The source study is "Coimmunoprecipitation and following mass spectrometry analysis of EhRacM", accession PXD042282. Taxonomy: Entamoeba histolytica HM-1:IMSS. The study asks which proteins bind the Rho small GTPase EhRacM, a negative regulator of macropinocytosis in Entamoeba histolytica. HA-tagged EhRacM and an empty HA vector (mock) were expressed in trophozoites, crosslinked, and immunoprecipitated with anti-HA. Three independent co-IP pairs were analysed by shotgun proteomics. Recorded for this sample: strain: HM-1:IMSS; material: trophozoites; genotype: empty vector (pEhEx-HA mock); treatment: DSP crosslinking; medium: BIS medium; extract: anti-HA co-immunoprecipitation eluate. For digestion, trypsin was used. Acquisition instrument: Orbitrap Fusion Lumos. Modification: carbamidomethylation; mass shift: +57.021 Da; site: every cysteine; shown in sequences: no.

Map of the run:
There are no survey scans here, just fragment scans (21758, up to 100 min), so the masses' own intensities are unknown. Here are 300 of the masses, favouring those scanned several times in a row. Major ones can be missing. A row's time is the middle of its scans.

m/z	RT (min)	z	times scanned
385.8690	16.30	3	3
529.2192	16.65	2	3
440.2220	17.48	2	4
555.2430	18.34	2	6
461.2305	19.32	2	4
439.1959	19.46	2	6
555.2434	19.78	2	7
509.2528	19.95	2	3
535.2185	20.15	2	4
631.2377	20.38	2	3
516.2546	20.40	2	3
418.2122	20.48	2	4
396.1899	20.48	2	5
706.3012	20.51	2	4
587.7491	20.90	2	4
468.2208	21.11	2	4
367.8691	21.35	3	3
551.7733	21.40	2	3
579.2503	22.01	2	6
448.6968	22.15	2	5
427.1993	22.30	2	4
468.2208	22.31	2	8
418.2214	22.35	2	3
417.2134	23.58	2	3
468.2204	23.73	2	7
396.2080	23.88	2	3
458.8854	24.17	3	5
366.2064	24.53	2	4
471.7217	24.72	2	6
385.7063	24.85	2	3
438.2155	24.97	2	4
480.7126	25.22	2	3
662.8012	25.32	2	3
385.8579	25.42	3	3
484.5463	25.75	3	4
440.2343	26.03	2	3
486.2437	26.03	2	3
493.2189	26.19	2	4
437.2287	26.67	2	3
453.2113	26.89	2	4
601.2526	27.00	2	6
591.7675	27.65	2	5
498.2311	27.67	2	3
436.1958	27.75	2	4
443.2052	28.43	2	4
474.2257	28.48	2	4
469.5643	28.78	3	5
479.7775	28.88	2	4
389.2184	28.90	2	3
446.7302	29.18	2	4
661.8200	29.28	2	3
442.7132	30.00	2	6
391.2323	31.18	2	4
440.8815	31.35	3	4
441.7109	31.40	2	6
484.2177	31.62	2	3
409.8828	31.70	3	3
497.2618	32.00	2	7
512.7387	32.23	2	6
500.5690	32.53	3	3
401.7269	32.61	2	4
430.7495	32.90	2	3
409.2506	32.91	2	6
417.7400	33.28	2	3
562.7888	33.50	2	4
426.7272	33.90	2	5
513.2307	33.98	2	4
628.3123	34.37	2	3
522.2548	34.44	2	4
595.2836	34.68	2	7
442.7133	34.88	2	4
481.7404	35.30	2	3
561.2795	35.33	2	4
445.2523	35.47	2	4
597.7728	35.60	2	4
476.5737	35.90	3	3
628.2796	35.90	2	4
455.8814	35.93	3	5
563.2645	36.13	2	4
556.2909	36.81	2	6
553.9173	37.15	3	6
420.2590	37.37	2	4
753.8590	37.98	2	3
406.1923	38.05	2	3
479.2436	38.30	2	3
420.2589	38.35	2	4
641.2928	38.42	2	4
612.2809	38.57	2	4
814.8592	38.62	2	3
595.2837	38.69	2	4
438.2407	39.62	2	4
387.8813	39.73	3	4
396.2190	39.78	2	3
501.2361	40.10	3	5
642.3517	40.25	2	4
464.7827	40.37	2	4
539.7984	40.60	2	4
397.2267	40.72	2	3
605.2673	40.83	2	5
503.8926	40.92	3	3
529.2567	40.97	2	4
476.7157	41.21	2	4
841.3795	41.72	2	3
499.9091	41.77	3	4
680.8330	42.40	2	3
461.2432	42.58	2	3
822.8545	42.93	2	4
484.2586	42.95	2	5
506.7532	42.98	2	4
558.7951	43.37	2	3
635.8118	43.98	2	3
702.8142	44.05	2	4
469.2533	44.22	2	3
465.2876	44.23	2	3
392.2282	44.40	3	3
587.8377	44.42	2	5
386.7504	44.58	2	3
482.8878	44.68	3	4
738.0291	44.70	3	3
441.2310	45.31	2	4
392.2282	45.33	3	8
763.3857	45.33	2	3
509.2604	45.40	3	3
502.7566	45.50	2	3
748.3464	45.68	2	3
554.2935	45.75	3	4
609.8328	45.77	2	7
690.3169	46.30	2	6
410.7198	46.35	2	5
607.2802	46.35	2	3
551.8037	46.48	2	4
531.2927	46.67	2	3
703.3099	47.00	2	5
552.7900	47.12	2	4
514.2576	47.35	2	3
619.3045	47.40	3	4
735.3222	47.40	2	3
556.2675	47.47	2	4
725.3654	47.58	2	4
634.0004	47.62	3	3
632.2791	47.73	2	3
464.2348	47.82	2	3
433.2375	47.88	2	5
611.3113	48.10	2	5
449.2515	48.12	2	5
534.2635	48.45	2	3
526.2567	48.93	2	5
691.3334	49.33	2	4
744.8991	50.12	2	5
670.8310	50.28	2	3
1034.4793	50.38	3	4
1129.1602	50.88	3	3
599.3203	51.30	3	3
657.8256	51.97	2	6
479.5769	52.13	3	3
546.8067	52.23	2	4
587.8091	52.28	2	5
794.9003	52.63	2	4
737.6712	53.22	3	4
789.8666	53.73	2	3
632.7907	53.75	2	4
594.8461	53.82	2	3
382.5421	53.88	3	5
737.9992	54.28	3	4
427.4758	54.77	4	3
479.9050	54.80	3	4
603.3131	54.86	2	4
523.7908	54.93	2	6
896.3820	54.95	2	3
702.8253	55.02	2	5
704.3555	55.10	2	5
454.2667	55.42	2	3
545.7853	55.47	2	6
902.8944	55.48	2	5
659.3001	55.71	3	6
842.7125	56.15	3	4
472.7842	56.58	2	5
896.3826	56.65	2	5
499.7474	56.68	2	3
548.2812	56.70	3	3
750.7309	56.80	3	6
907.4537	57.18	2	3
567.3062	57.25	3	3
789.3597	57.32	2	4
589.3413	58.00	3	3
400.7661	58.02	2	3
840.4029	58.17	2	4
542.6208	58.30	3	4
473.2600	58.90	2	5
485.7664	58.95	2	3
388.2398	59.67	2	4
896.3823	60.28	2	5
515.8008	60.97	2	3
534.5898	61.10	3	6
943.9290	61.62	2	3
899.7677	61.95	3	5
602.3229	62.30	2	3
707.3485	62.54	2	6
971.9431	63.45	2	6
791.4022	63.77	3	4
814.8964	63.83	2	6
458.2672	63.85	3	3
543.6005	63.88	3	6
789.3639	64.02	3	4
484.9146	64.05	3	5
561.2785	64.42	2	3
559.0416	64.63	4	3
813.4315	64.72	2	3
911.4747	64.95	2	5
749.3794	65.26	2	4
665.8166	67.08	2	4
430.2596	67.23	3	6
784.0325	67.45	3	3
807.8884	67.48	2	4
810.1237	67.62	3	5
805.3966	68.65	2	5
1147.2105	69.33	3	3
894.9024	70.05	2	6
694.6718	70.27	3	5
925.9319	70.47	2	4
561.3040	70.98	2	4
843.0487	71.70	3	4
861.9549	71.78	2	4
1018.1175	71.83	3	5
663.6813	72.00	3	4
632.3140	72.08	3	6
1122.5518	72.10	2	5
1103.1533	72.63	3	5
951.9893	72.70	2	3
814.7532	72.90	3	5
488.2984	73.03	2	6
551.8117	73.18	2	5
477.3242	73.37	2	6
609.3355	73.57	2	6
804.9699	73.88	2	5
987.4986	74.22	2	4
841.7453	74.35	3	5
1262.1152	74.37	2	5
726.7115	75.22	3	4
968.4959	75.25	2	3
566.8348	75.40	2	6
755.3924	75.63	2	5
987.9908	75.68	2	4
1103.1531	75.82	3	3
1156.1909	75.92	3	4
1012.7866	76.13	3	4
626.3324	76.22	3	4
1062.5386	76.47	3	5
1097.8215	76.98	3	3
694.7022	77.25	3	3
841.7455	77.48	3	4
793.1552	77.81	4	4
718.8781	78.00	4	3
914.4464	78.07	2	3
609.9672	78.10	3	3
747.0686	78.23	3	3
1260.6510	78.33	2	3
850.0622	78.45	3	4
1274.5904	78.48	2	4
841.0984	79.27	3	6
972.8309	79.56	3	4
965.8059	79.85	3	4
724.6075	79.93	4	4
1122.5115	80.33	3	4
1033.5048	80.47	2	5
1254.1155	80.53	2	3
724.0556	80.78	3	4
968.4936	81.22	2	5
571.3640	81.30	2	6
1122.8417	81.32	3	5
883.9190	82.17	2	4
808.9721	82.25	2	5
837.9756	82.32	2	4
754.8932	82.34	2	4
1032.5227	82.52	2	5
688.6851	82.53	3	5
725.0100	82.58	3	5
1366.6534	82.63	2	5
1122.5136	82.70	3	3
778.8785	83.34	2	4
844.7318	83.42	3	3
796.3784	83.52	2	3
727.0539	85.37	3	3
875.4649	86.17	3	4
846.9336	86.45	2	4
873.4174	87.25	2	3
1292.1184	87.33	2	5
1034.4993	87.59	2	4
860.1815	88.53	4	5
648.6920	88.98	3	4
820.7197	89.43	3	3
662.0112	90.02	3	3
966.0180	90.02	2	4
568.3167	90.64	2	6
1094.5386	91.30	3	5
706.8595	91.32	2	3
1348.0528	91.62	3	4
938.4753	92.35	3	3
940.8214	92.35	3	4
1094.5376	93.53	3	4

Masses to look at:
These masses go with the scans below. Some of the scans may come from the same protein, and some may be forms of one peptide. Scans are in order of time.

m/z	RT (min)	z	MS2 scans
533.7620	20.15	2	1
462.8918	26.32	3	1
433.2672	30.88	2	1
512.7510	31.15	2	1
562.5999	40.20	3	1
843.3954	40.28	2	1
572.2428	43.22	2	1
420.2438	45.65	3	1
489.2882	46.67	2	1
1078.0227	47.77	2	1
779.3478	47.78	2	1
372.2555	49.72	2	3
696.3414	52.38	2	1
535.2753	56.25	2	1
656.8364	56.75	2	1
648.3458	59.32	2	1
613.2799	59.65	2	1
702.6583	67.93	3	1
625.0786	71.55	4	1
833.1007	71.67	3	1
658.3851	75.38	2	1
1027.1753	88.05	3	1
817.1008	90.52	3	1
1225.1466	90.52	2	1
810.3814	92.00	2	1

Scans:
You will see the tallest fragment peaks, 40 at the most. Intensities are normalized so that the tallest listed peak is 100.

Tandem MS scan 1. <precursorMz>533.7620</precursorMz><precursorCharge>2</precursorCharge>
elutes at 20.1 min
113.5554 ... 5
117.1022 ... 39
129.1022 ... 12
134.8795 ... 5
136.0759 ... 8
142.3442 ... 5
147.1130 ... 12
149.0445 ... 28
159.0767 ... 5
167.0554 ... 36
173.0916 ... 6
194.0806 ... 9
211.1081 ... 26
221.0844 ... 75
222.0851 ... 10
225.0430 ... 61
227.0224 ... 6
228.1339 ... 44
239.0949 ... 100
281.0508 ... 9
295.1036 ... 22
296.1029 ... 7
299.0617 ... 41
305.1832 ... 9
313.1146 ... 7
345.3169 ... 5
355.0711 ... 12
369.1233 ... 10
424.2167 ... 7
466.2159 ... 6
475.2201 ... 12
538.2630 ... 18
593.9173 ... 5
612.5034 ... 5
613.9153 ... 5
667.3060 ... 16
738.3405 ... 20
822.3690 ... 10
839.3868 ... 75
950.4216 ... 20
Peak identities: 147.1130 = y1 | 424.2167 = y3 | 538.2630 = y4 | 667.3060 = y5 | 738.3405 = y6 | 839.3868 = y7 | 228.1339 = b2 | 129.1022 = y1-H2O | 822.3690 = y7-NH3 | 950.4216 = y8-NH3 | 475.2201 = y8-H2O(2+) | 211.1081 = b2-NH3 | 136.0759 = immonium Y
Best match: VQTAENNYK
Posterior probability: 0.99
Lower-ranked matches: -

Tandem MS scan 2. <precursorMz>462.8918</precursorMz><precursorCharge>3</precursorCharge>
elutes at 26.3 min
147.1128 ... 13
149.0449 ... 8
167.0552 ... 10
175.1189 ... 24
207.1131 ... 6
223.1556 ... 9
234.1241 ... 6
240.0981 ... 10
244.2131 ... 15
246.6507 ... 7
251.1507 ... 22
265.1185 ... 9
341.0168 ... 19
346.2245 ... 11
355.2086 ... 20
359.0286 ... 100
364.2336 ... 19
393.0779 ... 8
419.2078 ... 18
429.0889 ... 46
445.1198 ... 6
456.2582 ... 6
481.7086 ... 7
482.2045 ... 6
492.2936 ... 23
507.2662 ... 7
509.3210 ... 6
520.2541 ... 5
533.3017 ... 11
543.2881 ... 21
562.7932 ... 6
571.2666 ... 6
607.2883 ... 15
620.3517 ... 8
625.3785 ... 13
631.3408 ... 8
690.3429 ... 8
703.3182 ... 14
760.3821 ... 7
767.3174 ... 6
Peak identities: 175.1189 = y1 | 419.2078 = y3 | 520.2541 = y4 | 607.2883 = y5 | 767.3174 = y6 | 251.1507 = b2 | 364.2336 = b3 | 492.2936 = b4 | 246.6507 = b4(2+) | 620.3517 = b5 | 355.2086 = y3-CH4SO | 456.2582 = y4-CH4SO | 543.2881 = y5-CH4SO | 703.3182 = y6-CH4SO | 346.2245 = b3-H2O | 223.1556 = a2
Best match: HLIQQCSTPM(+15.99)R
Posterior probability: 0.99
Lower-ranked matches: -

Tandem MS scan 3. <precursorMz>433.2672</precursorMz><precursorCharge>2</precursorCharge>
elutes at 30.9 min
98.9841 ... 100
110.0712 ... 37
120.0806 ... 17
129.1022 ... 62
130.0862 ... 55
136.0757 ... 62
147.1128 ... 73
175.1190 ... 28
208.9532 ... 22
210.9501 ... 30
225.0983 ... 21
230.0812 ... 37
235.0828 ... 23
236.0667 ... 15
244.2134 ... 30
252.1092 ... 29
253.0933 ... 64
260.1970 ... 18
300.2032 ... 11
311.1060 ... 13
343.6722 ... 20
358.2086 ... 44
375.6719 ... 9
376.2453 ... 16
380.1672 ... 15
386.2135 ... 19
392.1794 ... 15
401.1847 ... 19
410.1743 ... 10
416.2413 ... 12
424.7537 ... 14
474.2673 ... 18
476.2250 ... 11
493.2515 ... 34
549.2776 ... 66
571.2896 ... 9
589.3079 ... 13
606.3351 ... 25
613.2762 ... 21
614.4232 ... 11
Peak identities: 147.1128 = y1 | 260.1970 = y2 | 614.4232 = y5 | 376.2453 = y6(2+) | 252.1092 = b2 | 380.1672 = b3 | 493.2515 = b4 | 606.3351 = b5 | 129.1022 = y1-H2O | 130.0862 = y1-NH3 | 235.0828 = b2-NH3 | 476.2250 = b4-NH3 | 589.3079 = b5-NH3 | 424.7537 = precursor-NH3(2+) | 110.0712 = immonium H
Best match: NHQLLIK
Posterior probability: 0.95
Lower-ranked matches: -

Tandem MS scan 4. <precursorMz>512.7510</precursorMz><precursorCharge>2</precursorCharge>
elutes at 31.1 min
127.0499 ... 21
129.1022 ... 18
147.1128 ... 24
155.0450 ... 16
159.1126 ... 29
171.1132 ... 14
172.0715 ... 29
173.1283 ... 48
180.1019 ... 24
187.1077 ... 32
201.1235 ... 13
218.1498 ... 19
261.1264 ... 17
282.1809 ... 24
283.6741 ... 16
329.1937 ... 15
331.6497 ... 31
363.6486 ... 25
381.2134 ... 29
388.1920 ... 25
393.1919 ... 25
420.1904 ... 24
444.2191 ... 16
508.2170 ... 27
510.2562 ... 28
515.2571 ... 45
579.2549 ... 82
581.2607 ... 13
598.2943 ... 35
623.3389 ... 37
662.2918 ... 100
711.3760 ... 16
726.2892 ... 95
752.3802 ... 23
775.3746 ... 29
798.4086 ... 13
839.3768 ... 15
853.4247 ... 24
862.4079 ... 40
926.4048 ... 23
Peak identities: 147.1128 = y1 | 218.1498 = y2 | 381.2134 = y3 | 510.2562 = y4 | 623.3389 = y5 | 752.3802 = y6 | 853.4247 = y7 | 172.0715 = b2 | 129.1022 = y1-H2O | 201.1235 = y2-NH3 | 155.0450 = b2-NH3
Best match: GNTEIEYAK
Posterior probability: 0.99
Lower-ranked matches: -

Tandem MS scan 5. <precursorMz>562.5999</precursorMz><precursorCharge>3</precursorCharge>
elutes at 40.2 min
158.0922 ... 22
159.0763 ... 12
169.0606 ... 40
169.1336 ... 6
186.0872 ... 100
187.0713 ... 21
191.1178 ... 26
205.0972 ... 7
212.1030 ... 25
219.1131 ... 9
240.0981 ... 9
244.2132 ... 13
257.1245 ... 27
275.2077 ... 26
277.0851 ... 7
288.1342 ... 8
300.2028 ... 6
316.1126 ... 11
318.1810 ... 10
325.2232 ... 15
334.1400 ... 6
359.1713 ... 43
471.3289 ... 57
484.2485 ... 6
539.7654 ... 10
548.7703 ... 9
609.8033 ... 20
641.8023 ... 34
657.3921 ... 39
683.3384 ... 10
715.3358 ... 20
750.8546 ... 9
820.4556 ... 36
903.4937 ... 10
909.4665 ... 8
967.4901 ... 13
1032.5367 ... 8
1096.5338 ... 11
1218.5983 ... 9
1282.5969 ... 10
Peak identities: 275.2077 = y2 | 471.3289 = y4 | 657.3921 = y6 | 820.4556 = y7 | 967.4901 = y8 | 484.2485 = y8(2+) | 1096.5338 = y9 | 548.7703 = y9(2+) | 1282.5969 = y11 | 641.8023 = y11(2+) | 715.3358 = y12(2+) | 750.8546 = y13(2+) | 186.0872 = b2 | 257.1245 = b3 | 903.4937 = y8-CH4SO | 1032.5367 = y9-CH4SO | 539.7654 = y9-H2O(2+) | 1218.5983 = y11-CH4SO | 609.8033 = y11-CH4SO(2+) | 683.3384 = y12-CH4SO(2+) | 169.0606 = b2-NH3 | 240.0981 = b3-NH3 | 158.0922 = a2 | 159.0763 = int GE-CO | 187.0713 = int GE | 191.1178 = int AF-CO | 205.0972 = int FG | 219.1131 = int AF | 277.0851 = int EM(+15.99) | 316.1126 = int GEE | 325.2232 = int PVK | 334.1400 = int FGE
Best match: ANAFGEEM(+15.99)YGEPVKK
Posterior probability: 0.99
Lower-ranked matches: -

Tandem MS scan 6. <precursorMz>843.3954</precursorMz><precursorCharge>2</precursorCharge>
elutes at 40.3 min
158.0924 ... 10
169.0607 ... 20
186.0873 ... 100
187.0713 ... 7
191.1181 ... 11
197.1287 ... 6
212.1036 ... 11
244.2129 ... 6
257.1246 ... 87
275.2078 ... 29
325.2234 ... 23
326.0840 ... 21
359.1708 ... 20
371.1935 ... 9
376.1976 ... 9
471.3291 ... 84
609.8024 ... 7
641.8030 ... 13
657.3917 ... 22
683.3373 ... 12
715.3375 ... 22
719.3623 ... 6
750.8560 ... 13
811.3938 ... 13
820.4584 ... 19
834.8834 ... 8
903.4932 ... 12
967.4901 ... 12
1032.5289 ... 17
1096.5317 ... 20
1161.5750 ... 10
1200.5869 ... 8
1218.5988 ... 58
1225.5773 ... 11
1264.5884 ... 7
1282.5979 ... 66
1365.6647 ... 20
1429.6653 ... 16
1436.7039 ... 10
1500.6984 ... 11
The same neutral mass as scan 5, in a different charge state and at about the same time. Recurring here: scan 5's y6, y7, y8, y9, y11, y11(2+), y12(2+) and y13(2+).
Peak identities: 275.2078 = y2 | 471.3291 = y4 | 657.3917 = y6 | 820.4584 = y7 | 967.4901 = y8 | 1096.5317 = y9 | 1225.5773 = y10 | 1282.5979 = y11 | 641.8030 = y11(2+) | 1429.6653 = y12 | 715.3375 = y12(2+) | 1500.6984 = y13 | 750.8560 = y13(2+) | 186.0873 = b2 | 257.1246 = b3 | 903.4932 = y8-CH4SO | 1161.5750 = y10-CH4SO | 1218.5988 = y11-CH4SO | 1264.5884 = y11-H2O | 609.8024 = y11-CH4SO(2+) | 1365.6647 = y12-CH4SO | 683.3373 = y12-CH4SO(2+) | 1436.7039 = y13-CH4SO | 169.0607 = b2-NH3 | 158.0924 = a2 | 811.3938 = precursor-CH4SO(2+) | 834.8834 = precursor-NH3(2+) | 187.0713 = int GE | 197.1287 = int PV | 325.2234 = int PVK
Best match: ANAFGEEM(+15.99)YGEPVKK
Posterior probability: 0.99
Lower-ranked matches: -

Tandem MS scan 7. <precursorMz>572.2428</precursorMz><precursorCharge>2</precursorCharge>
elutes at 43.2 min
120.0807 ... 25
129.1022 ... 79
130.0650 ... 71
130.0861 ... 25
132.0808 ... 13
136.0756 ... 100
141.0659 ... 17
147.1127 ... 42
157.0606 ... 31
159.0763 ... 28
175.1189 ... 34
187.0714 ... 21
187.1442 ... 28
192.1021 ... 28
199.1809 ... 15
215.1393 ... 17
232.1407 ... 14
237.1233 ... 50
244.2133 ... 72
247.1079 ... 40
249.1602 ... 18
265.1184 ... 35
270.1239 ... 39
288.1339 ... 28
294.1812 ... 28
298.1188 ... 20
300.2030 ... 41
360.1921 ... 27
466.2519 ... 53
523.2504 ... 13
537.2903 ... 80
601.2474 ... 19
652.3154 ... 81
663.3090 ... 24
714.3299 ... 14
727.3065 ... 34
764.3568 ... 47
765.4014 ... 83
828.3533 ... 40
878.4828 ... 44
Peak identities: 147.1127 = y1 | 294.1812 = y2 | 523.2504 = y4 | 727.3065 = y6 | 828.3533 = y7 | 129.1022 = y1-H2O | 130.0861 = y1-NH3 | 663.3090 = y6-CH4SO | 764.3568 = y7-CH4SO | 298.1188 = b2-H2O | 288.1339 = a2 | 120.0807 = immonium F
Best match: EWTGM(+15.99)NDFK
Posterior probability: 0.90
Lower-ranked matches: -
Probable co-eluting peptide: YTILDAPGHR, charge 2, m/z 571.80; its peaks: 175.1189 = y1 | 265.1184 = b2 | 466.2519 = y4 | 537.2903 = y5 | 652.3154 = y6 | 765.4014 = y7 | 878.4828 = y8

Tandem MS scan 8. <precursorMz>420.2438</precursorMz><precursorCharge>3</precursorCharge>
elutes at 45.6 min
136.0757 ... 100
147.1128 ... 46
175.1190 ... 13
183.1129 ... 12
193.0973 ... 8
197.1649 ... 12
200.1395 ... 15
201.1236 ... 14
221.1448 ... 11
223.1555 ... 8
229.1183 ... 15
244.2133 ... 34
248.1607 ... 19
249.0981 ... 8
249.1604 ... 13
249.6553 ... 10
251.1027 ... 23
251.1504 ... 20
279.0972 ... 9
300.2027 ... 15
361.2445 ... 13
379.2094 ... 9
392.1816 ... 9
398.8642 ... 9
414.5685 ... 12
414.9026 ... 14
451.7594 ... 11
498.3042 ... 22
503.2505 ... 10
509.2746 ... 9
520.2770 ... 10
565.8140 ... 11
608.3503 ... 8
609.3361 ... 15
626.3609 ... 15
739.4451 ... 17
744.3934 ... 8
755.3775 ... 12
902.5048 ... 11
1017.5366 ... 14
Peak identities: 147.1128 = y1 | 248.1607 = y2 | 361.2445 = y3 | 498.3042 = y4 | 249.6553 = y4(2+) | 626.3609 = y5 | 739.4451 = y6 | 902.5048 = y7 | 451.7594 = y7(2+) | 1017.5366 = y8 | 509.2746 = y8(2+) | 565.8140 = y9(2+) | 520.2770 = b4 | 608.3503 = y5-H2O | 609.3361 = y5-NH3 | 503.2505 = b4-NH3 | 744.3934 = b6-NH3 | 414.5685 = precursor-NH3(3+) | 201.1236 = int LD-CO | 223.1555 = int HL-CO | 229.1183 = int LD | 251.1027 = int DY-CO | 251.1504 = int HL | 279.0972 = int DY | 379.2094 = int LQH | 392.1816 = int LDY | 136.0757 = immonium Y | 414.9026 = precursor-NH3(3+) iso1
Best match: KLDYLQHLTK
Posterior probability: 0.99
Lower-ranked matches: -

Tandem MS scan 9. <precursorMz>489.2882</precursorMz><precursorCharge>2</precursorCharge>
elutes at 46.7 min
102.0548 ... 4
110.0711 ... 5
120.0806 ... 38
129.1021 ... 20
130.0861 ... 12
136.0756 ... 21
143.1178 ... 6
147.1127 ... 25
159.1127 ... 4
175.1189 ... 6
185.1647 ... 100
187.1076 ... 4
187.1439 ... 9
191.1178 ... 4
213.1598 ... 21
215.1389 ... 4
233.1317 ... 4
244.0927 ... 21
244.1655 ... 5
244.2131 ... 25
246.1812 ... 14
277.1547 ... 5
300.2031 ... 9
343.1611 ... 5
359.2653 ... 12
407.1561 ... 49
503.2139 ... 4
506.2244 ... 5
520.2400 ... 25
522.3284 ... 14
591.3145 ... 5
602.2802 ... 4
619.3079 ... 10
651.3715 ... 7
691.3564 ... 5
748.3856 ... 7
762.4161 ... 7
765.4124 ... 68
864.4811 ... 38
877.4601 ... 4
Peak identities: 147.1127 = y1 | 246.1812 = y2 | 359.2653 = y3 | 522.3284 = y4 | 651.3715 = y5 | 765.4124 = y6 | 864.4811 = y7 | 213.1598 = b2 | 619.3079 = b5 | 129.1021 = y1-H2O | 130.0861 = y1-NH3 | 748.3856 = y6-NH3 | 602.2802 = b5-NH3 | 185.1647 = a2 | 591.3145 = a5 | 244.0927 = int NE | 277.1547 = int YL | 343.1611 = int VNE | 407.1561 = int NEY | 506.2244 = int VNEY | 520.2400 = int NEYL | 102.0548 = immonium E | 136.0756 = immonium Y
Best match: IVNEYLVK
Posterior probability: 0.99
Lower-ranked matches: -

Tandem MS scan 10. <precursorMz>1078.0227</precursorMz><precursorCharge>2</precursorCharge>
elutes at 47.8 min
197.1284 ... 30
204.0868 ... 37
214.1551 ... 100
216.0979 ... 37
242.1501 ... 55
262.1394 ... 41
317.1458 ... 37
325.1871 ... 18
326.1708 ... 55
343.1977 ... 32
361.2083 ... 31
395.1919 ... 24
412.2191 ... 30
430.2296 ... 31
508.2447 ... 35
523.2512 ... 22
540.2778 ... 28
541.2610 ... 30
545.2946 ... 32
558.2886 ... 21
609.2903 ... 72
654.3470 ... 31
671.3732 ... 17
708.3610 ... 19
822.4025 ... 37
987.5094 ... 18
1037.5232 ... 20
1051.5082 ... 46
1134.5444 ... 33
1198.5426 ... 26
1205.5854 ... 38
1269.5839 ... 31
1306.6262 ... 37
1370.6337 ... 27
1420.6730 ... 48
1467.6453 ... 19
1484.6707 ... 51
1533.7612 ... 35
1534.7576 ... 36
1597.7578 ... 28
Peak identities: 262.1394 = y2 | 361.2083 = y3 | 508.2447 = y4 | 609.2903 = y5 | 708.3610 = y6 | 822.4025 = y7 | 1051.5082 = y9 | 1198.5426 = y10 | 1269.5839 = y11 | 1370.6337 = y12 | 1484.6707 = y13 | 1597.7578 = y14 | 242.1501 = b2 | 343.1977 = b3 | 430.2296 = b4 | 558.2886 = b5 | 671.3732 = b6 | 1205.5854 = b11 | 545.2946 = y5-CH4SO | 987.5094 = y9-CH4SO | 1134.5444 = y10-CH4SO | 1306.6262 = y12-CH4SO | 1420.6730 = y13-CH4SO | 1467.6453 = y13-NH3 | 1533.7612 = y14-CH4SO | 325.1871 = b3-H2O | 326.1708 = b3-NH3 | 412.2191 = b4-H2O | 540.2778 = b5-H2O | 541.2610 = b5-NH3 | 654.3470 = b6-NH3 | 214.1551 = a2 | 216.0979 = int SQ | 317.1458 = int TSQ | 1534.7576 = y14-CH4SO iso1
Best match: QITSQLNTAM(+15.99)TQNVTM(+15.99)VDK
Posterior probability: 0.99
Lower-ranked matches: -

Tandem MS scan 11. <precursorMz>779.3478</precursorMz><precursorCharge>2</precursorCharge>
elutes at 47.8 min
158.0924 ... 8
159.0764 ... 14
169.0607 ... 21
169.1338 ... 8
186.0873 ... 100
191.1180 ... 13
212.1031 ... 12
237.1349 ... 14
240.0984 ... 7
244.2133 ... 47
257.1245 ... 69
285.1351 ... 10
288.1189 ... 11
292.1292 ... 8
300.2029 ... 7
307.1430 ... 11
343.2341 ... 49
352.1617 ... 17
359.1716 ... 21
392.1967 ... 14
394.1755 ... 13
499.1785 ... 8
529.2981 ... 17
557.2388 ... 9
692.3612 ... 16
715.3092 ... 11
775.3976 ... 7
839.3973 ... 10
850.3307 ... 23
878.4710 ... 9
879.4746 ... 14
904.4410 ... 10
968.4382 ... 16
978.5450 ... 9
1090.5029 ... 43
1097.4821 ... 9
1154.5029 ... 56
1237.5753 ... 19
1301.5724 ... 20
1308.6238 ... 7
Relative to scan 6, this peptide measures about 128.10 Da lighter. Shared peaks include that scan's b2 and b3. Shifted by that mass: that scan's y4 to 343.2341 (y3 here), y6 to 529.2981 (y5 here), y7 to 692.3612 (y6 here), y8 to 839.3973 (y7 here), y9 to 968.4382 (y8 here).
Peak identities: 343.2341 = y3 | 529.2981 = y5 | 692.3612 = y6 | 839.3973 = y7 | 968.4382 = y8 | 1097.4821 = y9 | 1154.5029 = y10 | 1301.5724 = y11 | 186.0873 = b2 | 257.1245 = b3 | 775.3976 = y7-CH4SO | 904.4410 = y8-CH4SO | 1090.5029 = y10-CH4SO | 1237.5753 = y11-CH4SO | 169.0607 = b2-NH3 | 240.0984 = b3-NH3 | 158.0924 = a2
Best match: ANAFGEEM(+15.99)YGEPVK
Posterior probability: 0.99
Lower-ranked matches: -

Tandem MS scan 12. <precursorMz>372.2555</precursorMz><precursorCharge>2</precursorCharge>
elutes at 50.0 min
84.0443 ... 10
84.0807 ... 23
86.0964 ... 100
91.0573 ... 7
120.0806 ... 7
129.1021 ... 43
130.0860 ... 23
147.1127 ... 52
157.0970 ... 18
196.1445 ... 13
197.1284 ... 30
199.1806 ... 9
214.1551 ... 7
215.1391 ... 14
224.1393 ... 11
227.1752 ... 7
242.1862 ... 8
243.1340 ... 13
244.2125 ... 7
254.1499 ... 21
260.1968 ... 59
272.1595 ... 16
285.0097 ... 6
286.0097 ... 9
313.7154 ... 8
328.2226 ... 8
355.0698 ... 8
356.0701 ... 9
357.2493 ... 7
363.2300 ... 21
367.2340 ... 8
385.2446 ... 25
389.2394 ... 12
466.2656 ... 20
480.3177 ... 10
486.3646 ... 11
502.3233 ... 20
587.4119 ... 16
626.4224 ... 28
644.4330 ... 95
Peak identities: 147.1127 = y1 | 260.1968 = y2 | 486.3646 = y4 | 587.4119 = y5 | 644.4330 = y6 | 157.0970 = b2 | 130.0860 = y1-NH3 | 242.1862 = y2-H2O | 626.4224 = y6-H2O | 313.7154 = y6-H2O(2+) | 129.1021 = a2 | 197.1284 = int TL-H2O | 199.1806 = int LL-CO | 215.1391 = int TL | 227.1752 = int LL | 254.1499 = int GTL-H2O | 272.1595 = int GTL | 328.2226 = int TLL | 385.2446 = int GTLL | 84.0807 = immonium K-NH3 | 86.0964 = immonium L/I
Best match: VGTLLLK
Posterior probability: 0.90
Lower-ranked matches: -

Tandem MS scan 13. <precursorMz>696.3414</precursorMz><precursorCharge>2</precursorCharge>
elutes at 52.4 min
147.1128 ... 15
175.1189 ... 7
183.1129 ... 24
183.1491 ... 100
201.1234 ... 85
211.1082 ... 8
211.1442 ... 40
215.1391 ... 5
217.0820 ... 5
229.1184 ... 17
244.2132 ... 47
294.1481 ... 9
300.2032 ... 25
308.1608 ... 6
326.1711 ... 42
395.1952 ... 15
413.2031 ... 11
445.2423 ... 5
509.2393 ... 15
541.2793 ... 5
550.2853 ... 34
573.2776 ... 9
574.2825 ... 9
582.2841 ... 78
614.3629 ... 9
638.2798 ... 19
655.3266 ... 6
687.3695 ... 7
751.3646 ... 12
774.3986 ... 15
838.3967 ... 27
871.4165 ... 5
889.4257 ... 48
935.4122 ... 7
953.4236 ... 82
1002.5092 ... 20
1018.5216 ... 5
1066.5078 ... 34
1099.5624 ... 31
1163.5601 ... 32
Peak identities: 147.1128 = y1 | 294.1481 = y2 | 395.1952 = y3 | 509.2393 = y4 | 638.2798 = y5 | 751.3646 = y6 | 838.3967 = y7 | 953.4236 = y8 | 1066.5078 = y9 | 1163.5601 = y10 | 582.2841 = y10(2+) | 229.1184 = b2 | 326.1711 = b3 | 445.2423 = y4-CH4SO | 574.2825 = y5-CH4SO | 687.3695 = y6-CH4SO | 774.3986 = y7-CH4SO | 889.4257 = y8-CH4SO | 935.4122 = y8-H2O | 1002.5092 = y9-CH4SO | 1099.5624 = y10-CH4SO | 550.2853 = y10-CH4SO(2+) | 573.2776 = y10-H2O(2+) | 211.1082 = b2-H2O | 308.1608 = b3-H2O | 201.1234 = a2 | 183.1491 = int PL-CO | 211.1442 = int PL | 413.2031 = int PLDS | 655.3266 = int PLDSLE
Best match: EVPLDSLENTM(+15.99)K
Posterior probability: 0.99
Lower-ranked matches: -

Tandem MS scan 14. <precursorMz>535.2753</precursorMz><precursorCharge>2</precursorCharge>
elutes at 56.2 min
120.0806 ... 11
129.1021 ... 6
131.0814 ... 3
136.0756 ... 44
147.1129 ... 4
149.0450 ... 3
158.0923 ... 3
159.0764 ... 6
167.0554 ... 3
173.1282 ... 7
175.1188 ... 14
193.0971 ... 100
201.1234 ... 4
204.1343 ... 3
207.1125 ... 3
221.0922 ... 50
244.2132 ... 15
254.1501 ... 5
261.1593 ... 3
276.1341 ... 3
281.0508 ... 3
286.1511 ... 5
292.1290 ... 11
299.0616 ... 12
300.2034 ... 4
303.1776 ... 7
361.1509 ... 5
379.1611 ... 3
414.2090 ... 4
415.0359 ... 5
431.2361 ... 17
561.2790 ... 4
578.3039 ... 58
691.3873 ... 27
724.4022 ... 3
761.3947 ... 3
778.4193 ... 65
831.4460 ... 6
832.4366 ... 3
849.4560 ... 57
Peak identities: 175.1188 = y1 | 303.1776 = y2 | 431.2361 = y3 | 578.3039 = y4 | 691.3873 = y5 | 778.4193 = y6 | 849.4560 = y7 | 221.0922 = b2 | 292.1290 = b3 | 379.1611 = b4 | 158.0923 = y1-NH3 | 286.1511 = y2-NH3 | 414.2090 = y3-NH3 | 561.2790 = y4-NH3 | 761.3947 = y6-NH3 | 831.4460 = y7-H2O | 832.4366 = y7-NH3 | 361.1509 = b4-H2O | 193.0971 = a2 | 131.0814 = int AS-CO | 159.0764 = int AS | 173.1282 = int SL-CO | 201.1234 = int SL | 261.1593 = int LF | 276.1341 = int FQ | 120.0806 = immonium F | 136.0756 = immonium Y
Best match: GYASLFQQR
Posterior probability: 0.99
Lower-ranked matches: -

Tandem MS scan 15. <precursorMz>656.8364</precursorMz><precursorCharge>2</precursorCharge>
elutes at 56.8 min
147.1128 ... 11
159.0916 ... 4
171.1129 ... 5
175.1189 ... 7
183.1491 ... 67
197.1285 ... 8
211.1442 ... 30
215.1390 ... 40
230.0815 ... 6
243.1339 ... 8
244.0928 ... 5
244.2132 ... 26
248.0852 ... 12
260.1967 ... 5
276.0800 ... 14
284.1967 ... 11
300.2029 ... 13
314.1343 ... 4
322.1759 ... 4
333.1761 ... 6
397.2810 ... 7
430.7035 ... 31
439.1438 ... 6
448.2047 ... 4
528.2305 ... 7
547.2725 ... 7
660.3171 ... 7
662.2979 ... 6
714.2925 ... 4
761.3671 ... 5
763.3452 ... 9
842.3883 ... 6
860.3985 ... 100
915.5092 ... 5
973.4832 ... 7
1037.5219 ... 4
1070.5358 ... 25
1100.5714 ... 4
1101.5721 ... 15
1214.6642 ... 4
Peak identities: 147.1128 = y1 | 333.1761 = y3 | 448.2047 = y4 | 547.2725 = y5 | 662.2979 = y6 | 763.3452 = y7 | 860.3985 = y8 | 430.7035 = y8(2+) | 973.4832 = y9 | 1070.5358 = y10 | 243.1339 = b2 | 1037.5219 = b10 | 842.3883 = y8-H2O | 322.1759 = b3-H2O | 215.1390 = a2 | 183.1491 = int IP-CO | 211.1442 = int IP | 314.1343 = int PTD | 528.2305 = int PTDVD
Best match: EIPLPTDVDGEK
Posterior probability: 0.99
Lower-ranked matches: -

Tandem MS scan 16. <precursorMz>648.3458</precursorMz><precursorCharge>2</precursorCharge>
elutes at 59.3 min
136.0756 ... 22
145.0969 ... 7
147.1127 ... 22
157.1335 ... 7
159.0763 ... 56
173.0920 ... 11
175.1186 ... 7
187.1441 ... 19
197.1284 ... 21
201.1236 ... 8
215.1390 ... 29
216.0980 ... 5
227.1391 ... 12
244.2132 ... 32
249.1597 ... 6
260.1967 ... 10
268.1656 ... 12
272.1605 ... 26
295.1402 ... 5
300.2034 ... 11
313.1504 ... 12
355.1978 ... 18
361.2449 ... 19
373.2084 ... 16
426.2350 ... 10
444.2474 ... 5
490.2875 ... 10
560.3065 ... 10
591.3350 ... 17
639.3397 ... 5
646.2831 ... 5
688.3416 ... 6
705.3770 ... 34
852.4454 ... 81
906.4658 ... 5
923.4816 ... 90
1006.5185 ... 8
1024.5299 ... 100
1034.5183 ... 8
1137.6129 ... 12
Peak identities: 147.1127 = y1 | 260.1967 = y2 | 361.2449 = y3 | 490.2875 = y4 | 591.3350 = y5 | 705.3770 = y6 | 852.4454 = y7 | 923.4816 = y8 | 1024.5299 = y9 | 1137.6129 = y10 | 159.0763 = b2 | 272.1605 = b3 | 373.2084 = b4 | 444.2474 = b5 | 1006.5185 = y9-H2O | 560.3065 = y10-H2O(2+) | 355.1978 = b4-H2O | 426.2350 = b5-H2O | 639.3397 = precursor-H2O(2+) | 145.0969 = int TA-CO | 173.0920 = int TA | 187.1441 = int LT-CO | 197.1284 = int LT-H2O | 215.1390 = int LT | 216.0980 = int NT
Best match: SALTAFNTETLK
Posterior probability: 0.99
Lower-ranked matches: -

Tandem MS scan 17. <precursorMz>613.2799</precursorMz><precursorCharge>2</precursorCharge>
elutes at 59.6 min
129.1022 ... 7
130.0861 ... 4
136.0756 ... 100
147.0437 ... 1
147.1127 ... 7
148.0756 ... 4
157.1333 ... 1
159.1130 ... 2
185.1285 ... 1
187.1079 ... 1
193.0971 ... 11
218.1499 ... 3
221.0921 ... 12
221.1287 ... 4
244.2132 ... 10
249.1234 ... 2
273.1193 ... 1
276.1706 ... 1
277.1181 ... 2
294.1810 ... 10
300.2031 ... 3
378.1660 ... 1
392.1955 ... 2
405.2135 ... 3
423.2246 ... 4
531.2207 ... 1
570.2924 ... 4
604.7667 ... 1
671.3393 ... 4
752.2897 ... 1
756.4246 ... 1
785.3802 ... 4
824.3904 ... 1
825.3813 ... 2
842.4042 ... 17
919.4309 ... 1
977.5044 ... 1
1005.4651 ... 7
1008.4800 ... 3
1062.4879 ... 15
Peak identities: 147.1127 = y1 | 294.1810 = y2 | 423.2246 = y3 | 570.2924 = y4 | 671.3393 = y5 | 785.3802 = y6 | 842.4042 = y7 | 1005.4651 = y8 | 1062.4879 = y9 | 221.0921 = b2 | 129.1022 = y1-H2O | 130.0861 = y1-NH3 | 276.1706 = y2-H2O | 405.2135 = y3-H2O | 824.3904 = y7-H2O | 825.3813 = y7-NH3 | 193.0971 = a2 | 604.7667 = precursor-NH3(2+) | 221.1287 = int TF-CO | 249.1234 = int TF | 273.1193 = int GNT | 277.1181 = int FE | 378.1660 = int TFE | 136.0756 = immonium Y
Best match: YGYGNTFEFK
Posterior probability: 0.99
Lower-ranked matches: -

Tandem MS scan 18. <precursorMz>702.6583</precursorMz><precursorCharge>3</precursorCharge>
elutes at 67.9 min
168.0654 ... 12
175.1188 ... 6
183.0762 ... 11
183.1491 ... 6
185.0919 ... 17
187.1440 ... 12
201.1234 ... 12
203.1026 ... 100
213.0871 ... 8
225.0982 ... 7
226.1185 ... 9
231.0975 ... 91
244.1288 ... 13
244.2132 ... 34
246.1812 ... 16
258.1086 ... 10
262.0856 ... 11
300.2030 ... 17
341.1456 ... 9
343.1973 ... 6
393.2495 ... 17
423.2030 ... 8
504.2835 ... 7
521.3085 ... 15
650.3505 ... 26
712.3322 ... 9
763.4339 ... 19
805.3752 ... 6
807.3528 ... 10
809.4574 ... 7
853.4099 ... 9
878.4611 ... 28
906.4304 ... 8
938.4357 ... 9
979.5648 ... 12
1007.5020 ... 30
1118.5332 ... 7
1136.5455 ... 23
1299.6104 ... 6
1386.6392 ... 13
Peak identities: 246.1812 = y2 | 393.2495 = y3 | 521.3085 = y4 | 650.3505 = y5 | 763.4339 = y6 | 878.4611 = y7 | 1007.5020 = y8 | 1136.5455 = y9 | 1299.6104 = y10 | 1386.6392 = y11 | 938.4357 = y15(2+) | 231.0975 = b2 | 807.3528 = b7 | 504.2835 = y4-NH3 | 1118.5332 = y9-H2O | 213.0871 = b2-H2O | 203.1026 = a2 | 244.1288 = int DK | 258.1086 = int EQ | 343.1973 = int VDK
Best match: TEVDKM(+15.99)SYEEDLEQFVK
Posterior probability: 0.99
Lower-ranked matches: -

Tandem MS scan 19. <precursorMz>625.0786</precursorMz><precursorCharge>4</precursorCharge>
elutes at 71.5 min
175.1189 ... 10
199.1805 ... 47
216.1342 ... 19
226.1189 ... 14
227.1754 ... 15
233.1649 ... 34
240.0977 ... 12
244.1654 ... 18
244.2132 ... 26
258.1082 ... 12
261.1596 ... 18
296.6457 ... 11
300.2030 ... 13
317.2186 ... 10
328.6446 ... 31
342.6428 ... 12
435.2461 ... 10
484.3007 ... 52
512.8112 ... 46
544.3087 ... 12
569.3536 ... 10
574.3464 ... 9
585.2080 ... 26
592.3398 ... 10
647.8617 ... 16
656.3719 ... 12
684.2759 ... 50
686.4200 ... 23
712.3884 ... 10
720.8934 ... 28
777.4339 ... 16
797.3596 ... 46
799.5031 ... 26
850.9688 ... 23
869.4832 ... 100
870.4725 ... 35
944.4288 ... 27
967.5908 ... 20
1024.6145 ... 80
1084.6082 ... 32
Peak identities: 175.1189 = y1 | 869.4832 = y7 | 435.2461 = y7(2+) | 1084.6082 = y9 | 592.3398 = y10(2+) | 656.3719 = y11(2+) | 720.8934 = y12(2+) | 777.4339 = y13(2+) | 850.9688 = y14(2+) | 585.2080 = b5 | 684.2759 = b6 | 342.6428 = b6(2+) | 797.3596 = b7 | 944.4288 = b8 | 647.8617 = y11-NH3(2+) | 216.1342 = int SK | 233.1649 = int IF-CO | 240.0977 = int EQ-H2O | 258.1082 = int EQ | 261.1596 = int IF
Best match: HNEM(+15.99)GVIFIEQVSKPLENLQR
Posterior probability: 0.99
Lower-ranked matches: -
Probable co-eluting peptide: LLGPALQQLGLK, charge 2, m/z 625.90; its peaks: 227.1754 = b2 | 317.2186 = y3 | 686.4200 = y6 | 799.5031 = y7 | 967.5908 = y9 | 1024.6145 = y10

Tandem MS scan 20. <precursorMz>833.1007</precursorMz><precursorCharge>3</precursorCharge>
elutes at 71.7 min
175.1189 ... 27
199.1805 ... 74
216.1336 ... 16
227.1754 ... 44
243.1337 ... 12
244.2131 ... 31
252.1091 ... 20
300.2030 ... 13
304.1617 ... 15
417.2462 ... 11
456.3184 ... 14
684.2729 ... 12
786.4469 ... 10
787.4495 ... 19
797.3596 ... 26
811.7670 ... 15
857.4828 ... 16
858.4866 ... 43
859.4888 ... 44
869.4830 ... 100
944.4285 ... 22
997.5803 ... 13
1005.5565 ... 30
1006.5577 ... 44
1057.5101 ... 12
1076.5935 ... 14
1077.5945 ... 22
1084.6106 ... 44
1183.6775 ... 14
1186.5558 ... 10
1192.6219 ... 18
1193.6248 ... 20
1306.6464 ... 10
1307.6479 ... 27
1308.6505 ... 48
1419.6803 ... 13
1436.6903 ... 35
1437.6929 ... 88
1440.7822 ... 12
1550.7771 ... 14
Same neutral mass as scan 19, in a different charge state and at about the same time. The peaks in common include scan 19's b6, b7, b8, y1, y7 and y9.
Peak identities: 175.1189 = y1 | 869.4830 = y7 | 997.5803 = y8 | 1084.6106 = y9 | 1183.6775 = y10 | 1440.7822 = y12 | 252.1091 = b2 | 684.2729 = b6 | 797.3596 = b7 | 944.4285 = b8 | 1057.5101 = b9 | 1186.5558 = b10 | 811.7670 = precursor-CH4SO(3+) | 417.2462 = int GVIF
Best match: HNEM(+15.99)GVIFIEQVSKPLENLQR
Posterior probability: 0.99
Lower-ranked matches: -

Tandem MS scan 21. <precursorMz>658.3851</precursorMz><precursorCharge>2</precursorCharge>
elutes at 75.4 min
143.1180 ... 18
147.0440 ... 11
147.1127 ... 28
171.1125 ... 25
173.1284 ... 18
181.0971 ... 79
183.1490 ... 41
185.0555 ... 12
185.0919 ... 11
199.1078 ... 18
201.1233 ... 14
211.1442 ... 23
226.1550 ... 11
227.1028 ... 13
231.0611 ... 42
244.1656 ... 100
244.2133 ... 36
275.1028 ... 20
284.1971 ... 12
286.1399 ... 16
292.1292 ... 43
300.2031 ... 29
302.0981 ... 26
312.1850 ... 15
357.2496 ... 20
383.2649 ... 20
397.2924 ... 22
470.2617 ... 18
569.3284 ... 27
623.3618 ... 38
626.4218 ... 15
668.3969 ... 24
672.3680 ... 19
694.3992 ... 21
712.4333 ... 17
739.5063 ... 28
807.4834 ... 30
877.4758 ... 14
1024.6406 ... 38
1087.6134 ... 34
Peak identities: 147.1127 = y1 | 244.1656 = y2 | 357.2496 = y3 | 626.4218 = y6 | 739.5063 = y7 | 1024.6406 = y10 | 292.1292 = b2 | 226.1550 = y2-H2O | 275.1028 = b2-NH3 | 284.1971 = int GIL | 286.1399 = int DGI | 383.2649 = int LAVV
Best match: YQDGILAVVIPK
Posterior probability: 0.99
Lower-ranked matches: -

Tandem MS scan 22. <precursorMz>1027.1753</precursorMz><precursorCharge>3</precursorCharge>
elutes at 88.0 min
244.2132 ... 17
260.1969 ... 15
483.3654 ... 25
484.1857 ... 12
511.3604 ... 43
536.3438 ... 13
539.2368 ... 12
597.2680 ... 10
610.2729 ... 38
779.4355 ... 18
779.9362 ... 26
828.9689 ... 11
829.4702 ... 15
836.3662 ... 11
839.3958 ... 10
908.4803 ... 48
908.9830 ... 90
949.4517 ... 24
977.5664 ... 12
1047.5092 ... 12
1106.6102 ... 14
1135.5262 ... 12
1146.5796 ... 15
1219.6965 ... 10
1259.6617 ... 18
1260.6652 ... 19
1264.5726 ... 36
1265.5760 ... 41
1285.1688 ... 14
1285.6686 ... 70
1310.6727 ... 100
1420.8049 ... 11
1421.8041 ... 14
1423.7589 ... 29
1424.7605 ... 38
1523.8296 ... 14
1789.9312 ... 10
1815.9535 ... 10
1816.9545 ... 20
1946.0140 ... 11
Peak identities: 260.1969 = y2 | 536.3438 = y4 | 977.5664 = y8 | 1106.6102 = y9 | 1219.6965 = y10 | 1815.9535 = y15 | 908.4803 = y15(2+) | 539.2368 = b5 | 610.2729 = b6 | 836.3662 = b8 | 949.4517 = b9 | 1135.5262 = b10 | 1264.5726 = b11 | 484.1857 = int EPPC | 597.2680 = int PPCEL | 908.9830 = y15(2+) iso1 | 1265.5760 = b11 iso1 | 1816.9545 = y15 iso1
Best match: GTGHWAPEIWEPPCELLEAEQIYLLK
Posterior probability: 0.90
Lower-ranked matches: -

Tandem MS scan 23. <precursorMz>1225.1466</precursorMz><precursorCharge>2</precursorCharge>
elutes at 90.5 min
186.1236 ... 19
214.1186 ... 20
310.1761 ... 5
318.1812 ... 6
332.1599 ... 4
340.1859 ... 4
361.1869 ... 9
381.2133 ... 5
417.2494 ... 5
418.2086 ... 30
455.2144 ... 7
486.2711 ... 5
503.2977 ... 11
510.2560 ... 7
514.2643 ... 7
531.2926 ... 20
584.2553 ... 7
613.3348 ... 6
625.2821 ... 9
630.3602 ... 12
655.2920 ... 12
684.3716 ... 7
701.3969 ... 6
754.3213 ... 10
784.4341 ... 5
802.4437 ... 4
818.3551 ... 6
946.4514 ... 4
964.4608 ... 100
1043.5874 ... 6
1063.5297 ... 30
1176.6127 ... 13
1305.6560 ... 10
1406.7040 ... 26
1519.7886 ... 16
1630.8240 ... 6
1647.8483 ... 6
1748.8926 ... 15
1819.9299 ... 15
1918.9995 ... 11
Peak identities: 310.1761 = y2 | 381.2133 = y3 | 510.2560 = y4 | 625.2821 = y5 | 754.3213 = y6 | 964.4608 = y8 | 1063.5297 = y9 | 1176.6127 = y10 | 1305.6560 = y11 | 1406.7040 = y12 | 1519.7886 = y13 | 1647.8483 = y14 | 1748.8926 = y15 | 1819.9299 = y16 | 1918.9995 = y17 | 214.1186 = b2 | 361.1869 = b3 | 418.2086 = b4 | 531.2926 = b5 | 630.3602 = b6 | 701.3969 = b7 | 802.4437 = b8 | 1043.5874 = b10 | 946.4514 = y8-H2O | 1630.8240 = y14-NH3 | 514.2643 = b5-NH3 | 613.3348 = b6-NH3 | 684.3716 = b7-NH3 | 784.4341 = b8-H2O | 186.1236 = a2 | 503.2977 = a5 | 318.1812 = int FGI | 340.1859 = int PIE | 417.2494 = int VFGI | 455.2144 = int PIED | 584.2553 = int PIEDE | 655.2920 = int PIEDEA
Best match: NVFGIVATQLTEIVPIEDEAYK
Posterior probability: 0.99
Lower-ranked matches: -

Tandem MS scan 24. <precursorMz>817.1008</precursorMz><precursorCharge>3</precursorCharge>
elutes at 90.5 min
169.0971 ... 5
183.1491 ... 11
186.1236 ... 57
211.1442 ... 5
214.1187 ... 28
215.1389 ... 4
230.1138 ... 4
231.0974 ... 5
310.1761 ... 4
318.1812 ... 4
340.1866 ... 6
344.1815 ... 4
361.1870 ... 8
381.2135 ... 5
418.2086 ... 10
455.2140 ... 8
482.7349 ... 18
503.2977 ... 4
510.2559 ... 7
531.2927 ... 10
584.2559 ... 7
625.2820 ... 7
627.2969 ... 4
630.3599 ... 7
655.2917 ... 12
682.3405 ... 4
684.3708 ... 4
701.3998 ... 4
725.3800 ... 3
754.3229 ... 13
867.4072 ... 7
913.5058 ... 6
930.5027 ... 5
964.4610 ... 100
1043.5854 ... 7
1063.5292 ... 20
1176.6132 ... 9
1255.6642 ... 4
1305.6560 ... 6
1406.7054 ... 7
The same neutral mass as scan 23, at another charge and at about the same time. Shared peaks include that scan's y4, y5, y6, y8, y9, y10, y11 and y12.
Peak identities: 310.1761 = y2 | 381.2135 = y3 | 510.2559 = y4 | 625.2820 = y5 | 754.3229 = y6 | 867.4072 = y7 | 964.4610 = y8 | 482.7349 = y8(2+) | 1063.5292 = y9 | 1176.6132 = y10 | 1305.6560 = y11 | 1406.7054 = y12 | 214.1187 = b2 | 361.1870 = b3 | 418.2086 = b4 | 531.2927 = b5 | 630.3599 = b6 | 701.3998 = b7 | 930.5027 = b9 | 1043.5854 = b10 | 684.3708 = b7-NH3 | 1255.6642 = b12-H2O | 186.1236 = a2 | 503.2977 = a5 | 183.1491 = int PI-CO | 211.1442 = int PI | 215.1389 = int LT | 230.1138 = int TQ | 231.0974 = int TE | 318.1812 = int FGI | 340.1866 = int PIE | 344.1815 = int LTE | 455.2140 = int PIED | 584.2559 = int PIEDE | 655.2917 = int PIEDEA
Best match: NVFGIVATQLTEIVPIEDEAYK
Posterior probability: 0.99
Lower-ranked matches: -

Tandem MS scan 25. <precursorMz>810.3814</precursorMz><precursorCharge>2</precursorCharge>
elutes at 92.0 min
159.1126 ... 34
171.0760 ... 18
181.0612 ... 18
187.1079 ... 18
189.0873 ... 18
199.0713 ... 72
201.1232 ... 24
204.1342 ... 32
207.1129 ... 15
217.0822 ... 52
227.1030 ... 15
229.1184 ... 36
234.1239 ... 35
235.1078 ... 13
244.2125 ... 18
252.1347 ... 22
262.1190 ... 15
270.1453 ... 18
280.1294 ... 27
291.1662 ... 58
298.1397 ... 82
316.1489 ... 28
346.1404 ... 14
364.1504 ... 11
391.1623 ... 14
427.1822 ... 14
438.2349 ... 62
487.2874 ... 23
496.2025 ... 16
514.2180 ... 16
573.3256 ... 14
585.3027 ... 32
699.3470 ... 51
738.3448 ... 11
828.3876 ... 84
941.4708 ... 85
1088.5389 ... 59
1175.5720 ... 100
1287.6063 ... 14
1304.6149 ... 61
Peak identities: 204.1342 = y2 | 291.1662 = y3 | 438.2349 = y4 | 585.3027 = y5 | 699.3470 = y6 | 828.3876 = y7 | 941.4708 = y8 | 1088.5389 = y9 | 1175.5720 = y10 | 1304.6149 = y11 | 217.0822 = b2 | 316.1489 = b3 | 187.1079 = y2-NH3 | 199.0713 = b2-H2O | 298.1397 = b3-H2O | 427.1822 = b4-H2O | 514.2180 = b5-H2O | 189.0873 = a2 | 201.1232 = int VE-CO | 207.1129 = int SF-CO | 229.1184 = int VE | 234.1239 = int NF-CO | 235.1078 = int SF | 262.1190 = int NF | 346.1404 = int ESF-H2O | 364.1504 = int ESF | 391.1623 = int ENF
Best match: ESVESFIENFFSGK
Posterior probability: 0.99
Lower-ranked matches: -

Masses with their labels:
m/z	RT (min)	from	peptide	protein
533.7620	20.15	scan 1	VQTAENNYK	F-BAR domain-containing protein (B1N368)
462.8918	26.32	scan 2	HLIQQCSTPM(+15.99)R	F-BAR domain-containing protein (B1N368)
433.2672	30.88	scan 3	NHQLLIK	F-BAR domain-containing protein (B1N368)
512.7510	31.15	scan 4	GNTEIEYAK	F-BAR domain-containing protein (B1N368)
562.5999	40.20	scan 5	ANAFGEEM(+15.99)YGEPVKK	F-BAR domain-containing protein (B1N368)
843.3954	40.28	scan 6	ANAFGEEM(+15.99)YGEPVKK	F-BAR domain-containing protein (B1N368)
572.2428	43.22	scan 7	EWTGM(+15.99)NDFK	-
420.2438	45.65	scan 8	KLDYLQHLTK	F-BAR domain-containing protein (B1N368)
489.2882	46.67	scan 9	IVNEYLVK	F-BAR domain-containing protein (B1N368)
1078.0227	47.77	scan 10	QITSQLNTAM(+15.99)TQNVTM(+15.99)VDK	F-BAR domain-containing protein (B1N368)
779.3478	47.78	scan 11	ANAFGEEM(+15.99)YGEPVK	F-BAR domain-containing protein (B1N368)
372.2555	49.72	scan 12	VGTLLLK	F-BAR domain-containing protein (B1N368)
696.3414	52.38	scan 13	EVPLDSLENTM(+15.99)K	F-BAR domain-containing protein (B1N368)
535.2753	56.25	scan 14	GYASLFQQR	F-BAR domain-containing protein (B1N368)
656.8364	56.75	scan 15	EIPLPTDVDGEK	Heat shock protein, Hsp20 family (A0A8U0WPM5)
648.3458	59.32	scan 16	SALTAFNTETLK	F-BAR domain-containing protein (B1N368)
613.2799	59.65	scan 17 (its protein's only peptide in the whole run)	YGYGNTFEFK	Uncharacterized protein (C4M1B3) (rests on one peptide)
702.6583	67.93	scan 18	TEVDKM(+15.99)SYEEDLEQFVK	F-BAR domain-containing protein (B1N368)
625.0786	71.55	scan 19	HNEM(+15.99)GVIFIEQVSKPLENLQR	F-BAR domain-containing protein (B1N368)
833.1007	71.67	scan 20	HNEM(+15.99)GVIFIEQVSKPLENLQR	F-BAR domain-containing protein (B1N368)
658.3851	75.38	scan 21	YQDGILAVVIPK	Heat shock protein, Hsp20 family (A0A8U0WPM5)
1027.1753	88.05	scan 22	GTGHWAPEIWEPPCELLEAEQIYLLK	Heat shock protein, Hsp20 family (A0A8U0WPM5)
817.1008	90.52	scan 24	NVFGIVATQLTEIVPIEDEAYK	F-BAR domain-containing protein (B1N368)
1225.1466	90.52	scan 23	NVFGIVATQLTEIVPIEDEAYK	F-BAR domain-containing protein (B1N368)
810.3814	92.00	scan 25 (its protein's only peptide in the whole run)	ESVESFIENFFSGK	Thioredoxin domain-containing protein (C4M611) (rests on one peptide)

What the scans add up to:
- Scans 1, 2, 3, 4, 5, 6, 8, 9, 10, 11, 12, 13, 14, 16, 18, 19, 20, 23 and 24: 16 peptides of F-BAR domain-containing protein (EHI_065490, B1N368). These scans cover residues 19-64, 66-89, 94-114, 123-130, 133-139, 157-175, 187-195, 201-215, 233-254 and 258-274 of its 378 residues.
- Scans 15, 21 and 22: 3 peptides of Heat shock protein, Hsp20 family (EHI_125830, A0A8U0WPM5). These scans cover residues 30-55, 100-111 and 116-127 of its 139 residues.